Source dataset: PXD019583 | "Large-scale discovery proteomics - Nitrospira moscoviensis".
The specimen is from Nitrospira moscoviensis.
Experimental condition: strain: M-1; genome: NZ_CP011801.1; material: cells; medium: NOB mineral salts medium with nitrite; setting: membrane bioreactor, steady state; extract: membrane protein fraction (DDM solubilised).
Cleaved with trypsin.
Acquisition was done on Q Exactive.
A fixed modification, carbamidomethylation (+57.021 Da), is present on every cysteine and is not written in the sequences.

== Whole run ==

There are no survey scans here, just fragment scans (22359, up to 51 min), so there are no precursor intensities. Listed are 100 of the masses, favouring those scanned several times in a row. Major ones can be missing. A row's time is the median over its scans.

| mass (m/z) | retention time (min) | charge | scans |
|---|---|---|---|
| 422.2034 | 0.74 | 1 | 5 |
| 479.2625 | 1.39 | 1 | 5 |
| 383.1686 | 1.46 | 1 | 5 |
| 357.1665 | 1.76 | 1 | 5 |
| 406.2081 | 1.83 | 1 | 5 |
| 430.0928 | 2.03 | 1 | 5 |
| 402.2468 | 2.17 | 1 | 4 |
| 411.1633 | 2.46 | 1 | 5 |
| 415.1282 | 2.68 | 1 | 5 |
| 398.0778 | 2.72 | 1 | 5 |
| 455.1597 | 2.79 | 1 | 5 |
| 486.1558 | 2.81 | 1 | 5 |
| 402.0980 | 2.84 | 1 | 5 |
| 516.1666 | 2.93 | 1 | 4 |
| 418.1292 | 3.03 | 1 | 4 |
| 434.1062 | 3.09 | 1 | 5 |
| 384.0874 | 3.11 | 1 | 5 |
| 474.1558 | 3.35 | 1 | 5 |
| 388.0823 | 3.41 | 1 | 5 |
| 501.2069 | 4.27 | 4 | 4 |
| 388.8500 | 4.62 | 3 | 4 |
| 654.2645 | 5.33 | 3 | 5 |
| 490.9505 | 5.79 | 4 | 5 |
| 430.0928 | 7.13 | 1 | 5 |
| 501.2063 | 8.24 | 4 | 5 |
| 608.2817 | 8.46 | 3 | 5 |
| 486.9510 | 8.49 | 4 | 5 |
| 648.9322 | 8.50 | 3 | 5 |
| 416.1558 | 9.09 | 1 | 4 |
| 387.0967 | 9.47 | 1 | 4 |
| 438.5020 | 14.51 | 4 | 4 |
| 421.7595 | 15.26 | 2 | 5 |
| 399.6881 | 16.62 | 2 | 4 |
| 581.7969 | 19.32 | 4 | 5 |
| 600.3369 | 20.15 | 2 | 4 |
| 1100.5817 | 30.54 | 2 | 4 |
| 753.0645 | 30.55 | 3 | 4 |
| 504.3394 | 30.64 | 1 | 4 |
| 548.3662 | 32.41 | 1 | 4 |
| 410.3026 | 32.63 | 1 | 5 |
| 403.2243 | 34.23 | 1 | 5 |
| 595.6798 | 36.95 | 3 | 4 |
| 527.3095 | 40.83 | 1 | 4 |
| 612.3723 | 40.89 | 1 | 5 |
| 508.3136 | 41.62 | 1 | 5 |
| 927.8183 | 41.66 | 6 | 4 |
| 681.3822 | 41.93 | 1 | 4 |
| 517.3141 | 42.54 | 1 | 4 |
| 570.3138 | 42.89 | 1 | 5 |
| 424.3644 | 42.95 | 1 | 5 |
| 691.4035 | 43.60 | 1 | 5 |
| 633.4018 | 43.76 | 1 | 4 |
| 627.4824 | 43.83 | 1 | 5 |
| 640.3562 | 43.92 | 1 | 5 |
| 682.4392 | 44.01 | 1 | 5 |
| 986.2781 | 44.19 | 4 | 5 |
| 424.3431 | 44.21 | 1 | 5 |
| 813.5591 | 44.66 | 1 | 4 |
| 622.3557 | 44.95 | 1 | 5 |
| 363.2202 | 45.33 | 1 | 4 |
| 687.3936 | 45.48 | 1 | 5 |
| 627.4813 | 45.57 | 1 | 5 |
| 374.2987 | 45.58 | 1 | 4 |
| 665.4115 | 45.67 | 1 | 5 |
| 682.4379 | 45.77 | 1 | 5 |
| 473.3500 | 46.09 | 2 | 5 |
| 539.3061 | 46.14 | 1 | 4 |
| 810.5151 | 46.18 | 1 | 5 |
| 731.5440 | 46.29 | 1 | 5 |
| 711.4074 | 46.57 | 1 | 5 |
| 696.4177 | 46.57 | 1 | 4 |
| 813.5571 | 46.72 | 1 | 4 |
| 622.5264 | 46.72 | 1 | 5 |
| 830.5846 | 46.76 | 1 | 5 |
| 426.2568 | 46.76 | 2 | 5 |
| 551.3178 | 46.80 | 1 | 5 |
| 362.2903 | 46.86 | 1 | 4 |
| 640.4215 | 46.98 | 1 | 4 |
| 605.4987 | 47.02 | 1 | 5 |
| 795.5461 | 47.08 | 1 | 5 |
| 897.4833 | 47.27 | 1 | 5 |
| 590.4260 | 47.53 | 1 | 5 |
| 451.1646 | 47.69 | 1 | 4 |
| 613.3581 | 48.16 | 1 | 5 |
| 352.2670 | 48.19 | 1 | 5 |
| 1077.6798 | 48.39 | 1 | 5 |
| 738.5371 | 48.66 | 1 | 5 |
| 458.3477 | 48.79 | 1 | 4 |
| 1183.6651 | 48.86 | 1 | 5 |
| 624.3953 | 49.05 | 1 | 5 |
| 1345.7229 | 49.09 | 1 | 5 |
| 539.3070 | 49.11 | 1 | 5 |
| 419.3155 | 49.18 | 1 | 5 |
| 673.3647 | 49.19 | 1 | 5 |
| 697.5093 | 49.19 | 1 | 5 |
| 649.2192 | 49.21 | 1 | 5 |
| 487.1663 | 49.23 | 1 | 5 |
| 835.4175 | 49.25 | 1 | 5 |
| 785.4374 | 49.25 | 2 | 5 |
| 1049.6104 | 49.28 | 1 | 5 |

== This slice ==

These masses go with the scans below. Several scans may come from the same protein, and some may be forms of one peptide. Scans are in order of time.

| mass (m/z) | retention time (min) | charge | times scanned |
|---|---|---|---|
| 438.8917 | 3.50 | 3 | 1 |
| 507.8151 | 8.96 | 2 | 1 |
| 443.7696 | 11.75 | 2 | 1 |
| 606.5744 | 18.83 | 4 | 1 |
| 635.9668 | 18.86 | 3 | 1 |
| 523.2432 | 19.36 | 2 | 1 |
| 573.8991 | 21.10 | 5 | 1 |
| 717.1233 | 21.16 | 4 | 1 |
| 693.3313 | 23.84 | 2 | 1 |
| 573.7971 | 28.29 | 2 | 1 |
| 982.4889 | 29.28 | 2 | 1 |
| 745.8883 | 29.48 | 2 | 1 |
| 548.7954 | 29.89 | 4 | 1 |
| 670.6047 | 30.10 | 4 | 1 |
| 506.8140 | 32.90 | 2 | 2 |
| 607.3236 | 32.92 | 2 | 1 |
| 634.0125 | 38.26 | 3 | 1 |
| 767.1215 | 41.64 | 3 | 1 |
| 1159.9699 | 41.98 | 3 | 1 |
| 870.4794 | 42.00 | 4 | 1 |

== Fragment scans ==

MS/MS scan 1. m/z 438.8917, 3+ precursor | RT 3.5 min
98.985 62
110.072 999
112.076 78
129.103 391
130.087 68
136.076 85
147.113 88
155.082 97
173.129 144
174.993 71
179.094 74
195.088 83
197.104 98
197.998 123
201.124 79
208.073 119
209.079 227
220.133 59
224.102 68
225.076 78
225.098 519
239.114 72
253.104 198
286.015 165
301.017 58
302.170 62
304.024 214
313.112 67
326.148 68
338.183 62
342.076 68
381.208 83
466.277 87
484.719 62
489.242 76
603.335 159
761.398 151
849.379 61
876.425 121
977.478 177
First choice: ISHTDSAHRYK
Reliability: high, 99%
Could also be: none in contention
Protein: Putative Mercuric reductase (NITMOv2_1011, A0A0K2G917)
Matched peaks:
110.072 immonium H
129.103 y1-H2O
130.087 y1-NH3
136.076 immonium Y
147.113 y1
173.129 a2
197.104 int SH-CO
201.124 b2
225.098 int SH
239.114 int HT
302.170 y4++
326.148 int SHT
338.183 b3
381.208 y6++
466.277 y3
489.242 y8++
603.335 y4
761.398 y6
849.379 b8
876.425 y7
977.478 y8

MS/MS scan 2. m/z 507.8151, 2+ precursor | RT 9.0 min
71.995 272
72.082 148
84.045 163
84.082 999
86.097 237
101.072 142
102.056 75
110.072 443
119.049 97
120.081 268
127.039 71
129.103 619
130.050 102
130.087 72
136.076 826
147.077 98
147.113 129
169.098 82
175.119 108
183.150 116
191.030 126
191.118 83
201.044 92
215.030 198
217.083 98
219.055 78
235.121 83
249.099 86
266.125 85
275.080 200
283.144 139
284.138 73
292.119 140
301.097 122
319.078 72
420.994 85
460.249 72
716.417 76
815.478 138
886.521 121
First choice: KAVNLWRK
Reliability: fairly high, 90%
Could also be: none in contention
Protein: Putative Mercuric reductase (NITMOv2_1011, A0A0K2G917)
Matched peaks:
72.082 immonium V
84.082 immonium K-NH3
86.097 immonium L/I
129.103 y1-H2O
130.087 y1-NH3
147.113 y1
716.417 y5
815.478 y6
886.521 y7

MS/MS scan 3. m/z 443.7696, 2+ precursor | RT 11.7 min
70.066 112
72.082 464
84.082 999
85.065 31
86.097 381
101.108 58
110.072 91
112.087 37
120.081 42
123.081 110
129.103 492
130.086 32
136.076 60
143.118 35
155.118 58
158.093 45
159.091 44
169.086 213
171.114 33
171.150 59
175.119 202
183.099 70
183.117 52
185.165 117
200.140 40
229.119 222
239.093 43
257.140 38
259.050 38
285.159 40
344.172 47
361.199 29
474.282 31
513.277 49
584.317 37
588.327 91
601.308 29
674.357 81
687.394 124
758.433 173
Compared with scan 2, this peptide measures about 128.09 Da lighter. Moved by the same mass: scan 2's y5 to 588.327 (y4 here), y6 to 687.394 (y5 here), y7 to 758.433 (y6 here).
First choice: KAVNLWR
Reliability: high, 99%
Could also be: none in contention
Protein: Putative Mercuric reductase (NITMOv2_1011, A0A0K2G917)
Matched peaks:
72.082 immonium V
84.082 immonium K-NH3
86.097 immonium L/I
101.108 a1
112.087 immonium R-NH3
158.093 y1-NH3
159.091 immonium W
175.119 y1
200.140 b2
285.159 int AVN
344.172 y2-NH3
361.199 y2
474.282 y3
588.327 y4
687.394 y5
758.433 y6

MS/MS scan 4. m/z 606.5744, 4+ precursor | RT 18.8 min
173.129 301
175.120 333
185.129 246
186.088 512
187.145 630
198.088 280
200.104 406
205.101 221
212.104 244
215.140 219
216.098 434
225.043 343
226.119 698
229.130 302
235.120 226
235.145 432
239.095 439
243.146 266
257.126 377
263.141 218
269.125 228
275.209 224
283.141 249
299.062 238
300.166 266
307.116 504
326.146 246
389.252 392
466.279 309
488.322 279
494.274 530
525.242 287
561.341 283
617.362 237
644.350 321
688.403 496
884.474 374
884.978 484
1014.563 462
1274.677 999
First choice: AGAGANTIAATIHPYPTQAEVNKK
Reliability: fairly high, 90%
Could also be: none in contention
Protein: Putative Mercuric reductase (NITMOv2_1011, A0A0K2G917)
Matched peaks:
186.088 int GAG
200.104 b3
229.130 a4
257.126 b4
275.209 y2
389.252 y3
488.322 y4
525.242 b7-H2O
617.362 y5
688.403 y6
884.474 y16++
884.978 y16++ isotope
1014.563 y9
1274.677 y11

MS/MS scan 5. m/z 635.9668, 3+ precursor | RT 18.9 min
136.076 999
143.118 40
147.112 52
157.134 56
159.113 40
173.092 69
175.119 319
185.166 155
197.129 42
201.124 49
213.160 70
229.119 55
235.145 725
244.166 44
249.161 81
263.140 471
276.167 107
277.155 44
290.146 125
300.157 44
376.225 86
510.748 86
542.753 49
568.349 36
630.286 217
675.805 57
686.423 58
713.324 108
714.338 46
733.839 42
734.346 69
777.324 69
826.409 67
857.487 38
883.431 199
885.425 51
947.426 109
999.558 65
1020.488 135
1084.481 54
First choice: VYLVEAM(ox)HGIM(ox)PNEDR
Reliability: high, 99%
Could also be: none in contention
Protein: Putative Mercuric reductase (NITMOv2_1011, A0A0K2G917)
Matched peaks:
136.076 immonium Y
175.119 y1
185.166 int LV-CO
201.124 int VE-CO
213.160 int LV
229.119 int VE
235.145 a2
249.161 int YL-CO
263.140 b2
277.155 int YL
290.146 y2
300.157 int VEA
376.225 b3
510.748 y9-CH4SO++
542.753 y9++
630.286 y5
713.324 y6-CH4SO
777.324 y6
826.409 y7-CH4SO
883.431 y8-CH4SO
947.426 y8
1020.488 y9-CH4SO
1084.481 y9

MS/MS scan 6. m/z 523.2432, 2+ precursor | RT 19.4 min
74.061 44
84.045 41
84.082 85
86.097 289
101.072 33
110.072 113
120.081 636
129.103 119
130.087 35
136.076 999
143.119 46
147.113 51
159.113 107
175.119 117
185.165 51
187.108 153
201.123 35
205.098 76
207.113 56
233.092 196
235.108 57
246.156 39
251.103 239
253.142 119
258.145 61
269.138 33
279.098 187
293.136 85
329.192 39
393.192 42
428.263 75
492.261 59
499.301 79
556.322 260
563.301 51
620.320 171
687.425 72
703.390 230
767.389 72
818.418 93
First choice: YDFGAVM(ox)AR
Reliability: high, 99%
Could also be: none in contention
Protein: Putative Mercuric reductase (NITMOv2_1011, A0A0K2G917)
Matched peaks:
120.081 immonium F
136.076 immonium Y
175.119 y1
205.098 int FG
246.156 y2
251.103 a2
279.098 b2
329.192 y3-CH4SO
393.192 y3
428.263 y4-CH4SO
492.261 y4
499.301 y5-CH4SO
556.322 y6-CH4SO
563.301 y5
620.320 y6
703.390 y7-CH4SO
767.389 y7
818.418 y8-CH4SO

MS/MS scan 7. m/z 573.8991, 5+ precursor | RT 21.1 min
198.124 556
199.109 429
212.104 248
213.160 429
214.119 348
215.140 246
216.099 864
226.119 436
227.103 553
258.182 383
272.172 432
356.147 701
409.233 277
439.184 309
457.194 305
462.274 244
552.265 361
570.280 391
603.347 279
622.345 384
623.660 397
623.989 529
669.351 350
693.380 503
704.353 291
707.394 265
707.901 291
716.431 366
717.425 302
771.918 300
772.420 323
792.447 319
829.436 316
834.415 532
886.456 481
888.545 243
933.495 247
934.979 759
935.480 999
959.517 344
First choice: SQPEETLVLPNDEHNRTLVANVHPR
Reliability: fairly high, 90%
Could also be: none in contention
Protein: Putative Mercuric reductase (NITMOv2_1011, A0A0K2G917)
Matched peaks:
216.099 b2
272.172 y2
356.147 int PEE
409.233 y3
457.194 int PEET
570.280 int PEETL
622.345 y5
623.660 y16+++
623.989 y16+++ isotope
669.351 int PEETLV
693.380 y6
707.394 y12++
707.901 y12++ isotope
771.918 y13++
772.420 y13++ isotope
792.447 y7
829.436 y14++
886.456 y15++
934.979 y16++
935.480 y16++ isotope

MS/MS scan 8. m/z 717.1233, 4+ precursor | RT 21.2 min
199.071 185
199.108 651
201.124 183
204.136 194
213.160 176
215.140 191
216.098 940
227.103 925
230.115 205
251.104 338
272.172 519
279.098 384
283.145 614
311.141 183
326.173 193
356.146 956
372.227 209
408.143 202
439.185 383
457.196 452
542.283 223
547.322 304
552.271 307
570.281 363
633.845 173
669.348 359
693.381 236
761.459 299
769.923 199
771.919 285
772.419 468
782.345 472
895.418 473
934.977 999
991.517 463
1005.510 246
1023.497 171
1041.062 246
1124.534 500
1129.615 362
Same neutral mass as scan 7, in a different charge state and at about the same time. Shared peaks include scan 7's b2, y2, y6, y13++ and y16++.
First choice: SQPEETLVLPNDEHNRTLVANVHPR
Reliability: fairly high, 90%
Could also be: none in contention
Protein: Putative Mercuric reductase (NITMOv2_1011, A0A0K2G917)
Matched peaks:
199.071 b2-NH3
216.098 b2
272.172 y2
356.146 int PEE
457.196 int PEET
570.281 int PEETL
669.348 int PEETLV
693.381 y6
771.919 y13++
772.419 y13++ isotope
934.977 y16++
991.517 y17++
1041.062 y18++

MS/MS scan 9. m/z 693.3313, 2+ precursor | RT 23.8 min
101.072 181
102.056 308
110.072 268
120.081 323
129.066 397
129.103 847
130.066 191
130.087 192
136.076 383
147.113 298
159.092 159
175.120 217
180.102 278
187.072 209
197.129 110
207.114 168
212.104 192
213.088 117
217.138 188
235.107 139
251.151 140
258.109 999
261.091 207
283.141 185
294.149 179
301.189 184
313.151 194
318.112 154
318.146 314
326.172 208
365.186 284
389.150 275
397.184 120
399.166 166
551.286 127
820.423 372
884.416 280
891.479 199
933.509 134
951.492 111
First choice: AGEMIGEFSVAM(ox)K
Reliability: fairly high, 90%
Could also be: none in contention
Protein: Putative Mercuric reductase (NITMOv2_1011, A0A0K2G917)
Matched peaks:
101.072 a2
102.056 immonium E
120.081 immonium F
129.066 b2
129.103 y1-H2O
130.087 y1-NH3
147.113 y1
258.109 b3
294.149 y2
301.189 y3-CH4SO
318.112 int GEM
365.186 y3
389.150 b4
551.286 y5
820.423 y8-CH4SO
884.416 y8
933.509 y9-CH4SO

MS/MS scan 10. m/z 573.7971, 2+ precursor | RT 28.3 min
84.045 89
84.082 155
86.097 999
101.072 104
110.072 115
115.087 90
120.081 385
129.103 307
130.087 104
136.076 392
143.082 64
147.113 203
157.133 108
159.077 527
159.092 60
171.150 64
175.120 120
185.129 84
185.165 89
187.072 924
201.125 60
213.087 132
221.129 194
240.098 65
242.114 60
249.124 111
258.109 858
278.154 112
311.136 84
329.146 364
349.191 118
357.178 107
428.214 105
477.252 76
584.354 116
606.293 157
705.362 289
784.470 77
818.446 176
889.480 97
First choice: DAAAIVEQAMK
Reliability: high, 99%
Could also be: none in contention
Protein: Putative Mercuric reductase (NITMOv2_1011, A0A0K2G917)
Matched peaks:
84.045 immonium E-H2O
84.082 immonium K-NH3
86.097 immonium L/I
101.072 immonium Q
115.087 int AA-CO
129.103 y1-H2O
130.087 y1-NH3
143.082 int AA
147.113 y1
157.133 int AI-CO
159.077 a2
185.129 int AI
187.072 b2
240.098 b3-H2O
258.109 b3
278.154 y2
311.136 b4-H2O
329.146 b4
349.191 y3
357.178 int VEQ
428.214 int VEQA
477.252 y4
606.293 y5
705.362 y6
818.446 y7
889.480 y8

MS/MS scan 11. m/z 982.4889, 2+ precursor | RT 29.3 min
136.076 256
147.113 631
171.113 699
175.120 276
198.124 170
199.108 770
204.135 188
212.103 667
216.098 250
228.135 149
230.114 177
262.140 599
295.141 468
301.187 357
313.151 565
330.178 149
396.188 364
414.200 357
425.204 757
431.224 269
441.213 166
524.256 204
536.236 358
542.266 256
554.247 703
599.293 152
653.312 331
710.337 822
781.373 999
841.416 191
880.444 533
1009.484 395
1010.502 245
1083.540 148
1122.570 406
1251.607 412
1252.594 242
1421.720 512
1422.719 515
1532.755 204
First choice: TPNTQGLELEVAGVEYDK with an M+1 precursor
Reliability: high, 99%
Could also be: none in contention
Protein: Putative Mercuric reductase (NITMOv2_1011, A0A0K2G917)
Matched peaks:
136.076 immonium Y
147.113 y1
171.113 a2
199.108 b2
212.103 int PN
216.098 int NT
228.135 int VAG
230.114 int TQ
262.140 y2
295.141 b3-H2O
313.151 b3
396.188 b4-H2O
414.200 b4
425.204 y3
441.213 int PNTQ
536.236 y4-H2O
554.247 y4
653.312 y5
710.337 y6
781.373 y7
880.444 y8
1009.484 y9
1083.540 b10
1122.570 y10
1251.607 y11
1421.720 y13
1422.719 y13 isotope
1532.755 y14-NH3

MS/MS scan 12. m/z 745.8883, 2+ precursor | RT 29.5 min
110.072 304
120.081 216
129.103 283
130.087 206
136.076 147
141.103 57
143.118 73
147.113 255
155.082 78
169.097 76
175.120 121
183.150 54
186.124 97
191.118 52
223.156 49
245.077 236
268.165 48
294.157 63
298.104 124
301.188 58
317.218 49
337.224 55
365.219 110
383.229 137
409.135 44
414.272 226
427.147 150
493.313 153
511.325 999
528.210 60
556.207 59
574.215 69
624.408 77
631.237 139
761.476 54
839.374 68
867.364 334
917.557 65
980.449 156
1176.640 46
First choice: (pyro)-QADEFGVHIPPGIK
Reliability: high, 99%
Could also be: none in contention
Protein: Putative Mercuric reductase (NITMOv2_1011, A0A0K2G917)
Matched peaks:
110.072 immonium H
120.081 immonium F
129.103 y1-H2O
130.087 y1-NH3
147.113 y1
155.082 a2
245.077 int DE
268.165 int PGI
294.157 int GVH
298.104 b3
317.218 y3
365.219 int IPPG
409.135 b4-H2O
414.272 y4
427.147 b4
511.325 y5
556.207 b5-H2O
574.215 b5
624.408 y6
631.237 b6
839.374 a8
867.364 b8
917.557 y9
980.449 b9
1176.640 y11-NH3

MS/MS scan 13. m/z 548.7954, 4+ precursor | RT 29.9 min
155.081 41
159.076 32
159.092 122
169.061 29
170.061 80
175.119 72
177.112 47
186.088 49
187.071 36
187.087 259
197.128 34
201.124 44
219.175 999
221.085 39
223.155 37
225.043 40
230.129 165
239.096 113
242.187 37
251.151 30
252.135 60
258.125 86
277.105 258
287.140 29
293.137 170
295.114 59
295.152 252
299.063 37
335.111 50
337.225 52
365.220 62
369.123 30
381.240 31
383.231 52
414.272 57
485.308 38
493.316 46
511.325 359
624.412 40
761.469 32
Relative to scan 12, the neutral mass is about 701.39 Da heavier. Shared peaks include that scan's y4, y5 and y6.
First choice: AWADLKQADEFGVHIPPGIK
Reliability: fairly high, 90%
Could also be: none in contention
Protein: Putative Mercuric reductase (NITMOv2_1011, A0A0K2G917)
Matched peaks:
159.092 immonium W
230.129 a2
242.187 y2-H2O
252.135 int PPG
258.125 b2
365.220 int IPPG
381.240 y7++
414.272 y4
511.325 y5
624.412 y6
761.469 y7

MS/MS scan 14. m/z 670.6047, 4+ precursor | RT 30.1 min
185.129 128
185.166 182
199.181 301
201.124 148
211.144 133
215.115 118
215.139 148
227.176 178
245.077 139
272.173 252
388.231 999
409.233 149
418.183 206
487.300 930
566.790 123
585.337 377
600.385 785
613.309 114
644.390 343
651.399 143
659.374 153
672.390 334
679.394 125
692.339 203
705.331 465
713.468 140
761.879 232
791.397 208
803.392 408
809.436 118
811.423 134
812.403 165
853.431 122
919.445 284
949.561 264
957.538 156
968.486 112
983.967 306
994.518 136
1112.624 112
First choice: RLTVDSHGQHYDLTVDEILVGVGR
Reliability: high, 99%
Could also be: none in contention
Protein: Putative Mercuric reductase (NITMOv2_1011, A0A0K2G917)
Matched peaks:
199.181 int IL-CO
201.124 int TV
215.115 y2-NH3
215.139 int LT
227.176 int IL
245.077 int DE
388.231 y4
487.300 y5
585.337 b5
600.385 y6
613.309 b16+++
705.331 b12++
713.468 y7
761.879 b13++
803.392 b14-H2O++
809.436 b7
812.403 b14++
853.431 b15-NH3++
919.445 b16++
957.538 y9
983.967 b17++
994.518 b9

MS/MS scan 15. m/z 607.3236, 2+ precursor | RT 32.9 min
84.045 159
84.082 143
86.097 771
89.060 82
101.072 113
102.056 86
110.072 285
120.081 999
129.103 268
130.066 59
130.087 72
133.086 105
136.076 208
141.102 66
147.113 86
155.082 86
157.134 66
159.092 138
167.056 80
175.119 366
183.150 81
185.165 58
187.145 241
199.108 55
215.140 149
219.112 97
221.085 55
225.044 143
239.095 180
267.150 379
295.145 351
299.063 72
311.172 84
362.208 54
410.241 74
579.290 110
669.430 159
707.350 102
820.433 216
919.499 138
First choice: FFVLQAAFDR
Reliability: high, 99%
Could also be: none in contention
Protein: POTRA domain-containing protein (NITMOv2_4798, A0A0K2GJQ0)
Matched peaks:
84.045 immonium Q-NH3
86.097 immonium L/I
101.072 immonium Q
120.081 immonium F
175.119 y1
219.112 int AF
267.150 a2
295.145 b2
579.290 y5
707.350 y6
820.433 y7
919.499 y8

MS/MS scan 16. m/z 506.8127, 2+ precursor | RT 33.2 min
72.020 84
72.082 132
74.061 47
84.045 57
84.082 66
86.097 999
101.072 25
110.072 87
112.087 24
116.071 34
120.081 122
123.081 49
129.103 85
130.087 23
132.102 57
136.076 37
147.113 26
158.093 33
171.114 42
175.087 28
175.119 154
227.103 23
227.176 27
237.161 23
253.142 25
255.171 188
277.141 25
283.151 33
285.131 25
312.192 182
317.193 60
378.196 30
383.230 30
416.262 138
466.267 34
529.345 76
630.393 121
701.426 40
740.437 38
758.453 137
First choice: (fo)-ILGATIVAAR
Reliability: fairly high, 85%
Could also be: none in contention
Protein: Putative Mercuric reductase (NITMOv2_1011, A0A0K2G917)
Matched peaks:
72.082 immonium V
74.061 immonium T
86.097 immonium L/I
112.087 immonium R-NH3
158.093 y1-NH3
171.114 int LG
175.119 y1
227.176 a2
237.161 b2-H2O
255.171 b2
312.192 b3
317.193 y3
383.230 b4
416.262 y4
466.267 b5-H2O
529.345 y5
630.393 y6
701.426 y7
740.437 y8-H2O
758.453 y8

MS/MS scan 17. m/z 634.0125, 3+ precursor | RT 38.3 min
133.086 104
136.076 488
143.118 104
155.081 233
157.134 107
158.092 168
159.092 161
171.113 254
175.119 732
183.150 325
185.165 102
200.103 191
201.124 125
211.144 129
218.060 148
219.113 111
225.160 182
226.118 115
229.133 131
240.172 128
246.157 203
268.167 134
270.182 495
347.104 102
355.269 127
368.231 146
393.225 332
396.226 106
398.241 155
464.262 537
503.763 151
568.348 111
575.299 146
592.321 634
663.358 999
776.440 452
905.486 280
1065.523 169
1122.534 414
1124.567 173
First choice: LGVIGAGPIGCELAQAFAR
Reliability: high, 99%
Could also be: none in contention
Protein: Putative Mercuric reductase (NITMOv2_1011, A0A0K2G917)
Matched peaks:
143.118 a2
155.081 int GP
158.092 y1-NH3
171.113 b2
175.119 y1
183.150 int PI-CO
200.103 int AQ
211.144 int PI
218.060 int GC
219.113 int AF
226.118 int AGP
229.133 y2-NH3
246.157 y2
268.167 int GPI
270.182 b3
347.104 int GCE
393.225 y3
464.262 y4
568.348 b7
575.299 y5-NH3
592.321 y5
663.358 y6
776.440 y7
905.486 y8
1065.523 y9
1122.534 y10

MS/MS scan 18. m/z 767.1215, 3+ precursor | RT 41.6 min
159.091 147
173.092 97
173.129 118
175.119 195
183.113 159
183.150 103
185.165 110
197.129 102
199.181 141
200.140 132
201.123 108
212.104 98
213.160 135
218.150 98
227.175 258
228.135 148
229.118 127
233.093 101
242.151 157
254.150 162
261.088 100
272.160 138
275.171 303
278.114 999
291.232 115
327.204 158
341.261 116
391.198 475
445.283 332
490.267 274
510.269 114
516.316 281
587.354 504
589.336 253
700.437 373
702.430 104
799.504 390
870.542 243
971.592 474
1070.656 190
First choice: YNIVVIGAGTAGLVTAVIAAGLGAK
Reliability: high, 99%
Could also be: none in contention
Protein: Putative Mercuric reductase (NITMOv2_1011, A0A0K2G917)
Matched peaks:
173.092 int TA
185.165 int IV-CO
200.140 y2-H2O
201.123 y2-NH3
213.160 int IV
218.150 y2
228.135 int NI
242.151 int IGA
254.150 int VTA-H2O
261.088 b2-NH3
272.160 int VTA
275.171 y3
278.114 b2
327.204 int NIV
391.198 b3
445.283 y5
490.267 b4
516.316 y6
587.354 y7
589.336 b5
700.437 y8
799.504 y9
870.542 y10
971.592 y11
1070.656 y12

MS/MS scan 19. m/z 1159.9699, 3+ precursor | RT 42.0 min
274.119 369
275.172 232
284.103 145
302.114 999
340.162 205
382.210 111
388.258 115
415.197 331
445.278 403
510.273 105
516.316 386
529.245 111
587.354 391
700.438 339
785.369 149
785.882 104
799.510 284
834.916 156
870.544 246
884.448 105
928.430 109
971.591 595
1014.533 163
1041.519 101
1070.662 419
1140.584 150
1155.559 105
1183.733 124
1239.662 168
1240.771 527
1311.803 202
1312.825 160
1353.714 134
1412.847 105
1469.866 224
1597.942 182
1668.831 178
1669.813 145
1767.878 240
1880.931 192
Against scan 18, this peptide measures about 1178.55 Da heavier. Recurring here: scan 18's y5, y6, y7, y8, y9, y10, y11 and y12. Shifted by that mass: scan 18's b4 to 1668.831 (b14 here), b5 to 1767.878 (b15 here).
First choice: DWINPQPDGRYNIVVIGAGTAGLVTAVIAAGLGAK
Reliability: high, 99%
Could also be: none in contention
Protein: Putative Mercuric reductase (NITMOv2_1011, A0A0K2G917)
Matched peaks:
274.119 a2
275.172 y3
284.103 b2-H2O
302.114 b2
340.162 int NPQ
388.258 y4
415.197 b3
445.278 y5
516.316 y6
529.245 b4
587.354 y7
700.438 y8
785.369 b13++
799.510 y9
834.916 b14++
870.544 y10
884.448 b15++
971.591 y11
1070.662 y12
1183.733 y13
1240.771 y14
1311.803 y15
1412.847 y16
1469.866 y17
1597.942 y19
1668.831 b14
1767.878 b15
1880.931 b16

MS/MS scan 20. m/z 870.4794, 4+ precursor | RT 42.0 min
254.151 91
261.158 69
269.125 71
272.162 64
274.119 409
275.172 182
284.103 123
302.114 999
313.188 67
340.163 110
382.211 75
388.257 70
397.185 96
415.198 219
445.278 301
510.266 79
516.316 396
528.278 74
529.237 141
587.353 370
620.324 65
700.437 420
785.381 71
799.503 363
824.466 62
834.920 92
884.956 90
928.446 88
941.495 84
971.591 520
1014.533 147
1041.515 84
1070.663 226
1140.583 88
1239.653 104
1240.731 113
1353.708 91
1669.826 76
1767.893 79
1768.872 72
First choice: DWINPQPDGRYNIVVIGAGTAGLVTAVIAAGLGAK with an M+1 precursor
Reliability: fairly high, 85%
Could also be: none in contention
Protein: Putative Mercuric reductase (NITMOv2_1011, A0A0K2G917)
Matched peaks:
254.151 int VTA-H2O
272.162 int VTA
274.119 a2
275.172 y3
284.103 b2-H2O
302.114 b2
313.188 int IAAG
340.163 int NPQ
388.257 y4
397.185 b3-H2O
415.198 b3
445.278 y5
516.316 y6
529.237 b4
587.353 y7
700.437 y8
785.381 b13++
799.503 y9
834.920 b14++
971.591 y11
1070.663 y12
1767.893 b15

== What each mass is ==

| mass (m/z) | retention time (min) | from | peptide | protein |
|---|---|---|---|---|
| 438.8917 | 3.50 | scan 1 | ISHTDSAHRYK | Putative Mercuric reductase (A0A0K2G917) |
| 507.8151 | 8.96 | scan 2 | KAVNLWRK | Putative Mercuric reductase (A0A0K2G917) |
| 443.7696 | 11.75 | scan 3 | KAVNLWR | Putative Mercuric reductase (A0A0K2G917) |
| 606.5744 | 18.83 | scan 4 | AGAGANTIAATIHPYPTQAEVNKK | Putative Mercuric reductase (A0A0K2G917) |
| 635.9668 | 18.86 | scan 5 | VYLVEAM(ox)HGIM(ox)PNEDR | Putative Mercuric reductase (A0A0K2G917) |
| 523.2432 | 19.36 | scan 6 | YDFGAVM(ox)AR | Putative Mercuric reductase (A0A0K2G917) |
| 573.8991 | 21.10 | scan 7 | SQPEETLVLPNDEHNRTLVANVHPR | Putative Mercuric reductase (A0A0K2G917) |
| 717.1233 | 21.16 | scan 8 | SQPEETLVLPNDEHNRTLVANVHPR | Putative Mercuric reductase (A0A0K2G917) |
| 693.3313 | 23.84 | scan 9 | AGEMIGEFSVAM(ox)K | Putative Mercuric reductase (A0A0K2G917) |
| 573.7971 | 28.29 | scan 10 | DAAAIVEQAMK | Putative Mercuric reductase (A0A0K2G917) |
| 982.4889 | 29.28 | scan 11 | TPNTQGLELEVAGVEYDK with an M+1 precursor | Putative Mercuric reductase (A0A0K2G917) |
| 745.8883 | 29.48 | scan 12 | (pyro)-QADEFGVHIPPGIK | Putative Mercuric reductase (A0A0K2G917) |
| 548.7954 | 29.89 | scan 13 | AWADLKQADEFGVHIPPGIK | Putative Mercuric reductase (A0A0K2G917) |
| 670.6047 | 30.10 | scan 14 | RLTVDSHGQHYDLTVDEILVGVGR | Putative Mercuric reductase (A0A0K2G917) |
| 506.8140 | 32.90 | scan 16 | (fo)-ILGATIVAAR | Putative Mercuric reductase (A0A0K2G917) |
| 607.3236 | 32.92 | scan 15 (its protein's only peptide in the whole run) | FFVLQAAFDR | POTRA domain-containing protein (A0A0K2GJQ0) (rests on one peptide) |
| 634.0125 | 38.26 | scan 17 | LGVIGAGPIGCELAQAFAR | Putative Mercuric reductase (A0A0K2G917) |
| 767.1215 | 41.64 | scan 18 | YNIVVIGAGTAGLVTAVIAAGLGAK | Putative Mercuric reductase (A0A0K2G917) |
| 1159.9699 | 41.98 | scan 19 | DWINPQPDGRYNIVVIGAGTAGLVTAVIAAGLGAK | Putative Mercuric reductase (A0A0K2G917) |
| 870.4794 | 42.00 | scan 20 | DWINPQPDGRYNIVVIGAGTAGLVTAVIAAGLGAK with an M+1 precursor | Putative Mercuric reductase (A0A0K2G917) |

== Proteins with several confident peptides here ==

- Scans 1, 2, 3, 4, 5, 6, 7, 8, 9, 10, 11, 12, 13, 14, 16, 17, 18, 19 and 20: 17 peptides of Putative Mercuric reductase (NITMOv2_1011, A0A0K2G917). These scans cover residues 2-61, 91-119, 127-137, 209-227, 232-258, 281-322 and 444-497 of its 517 residues.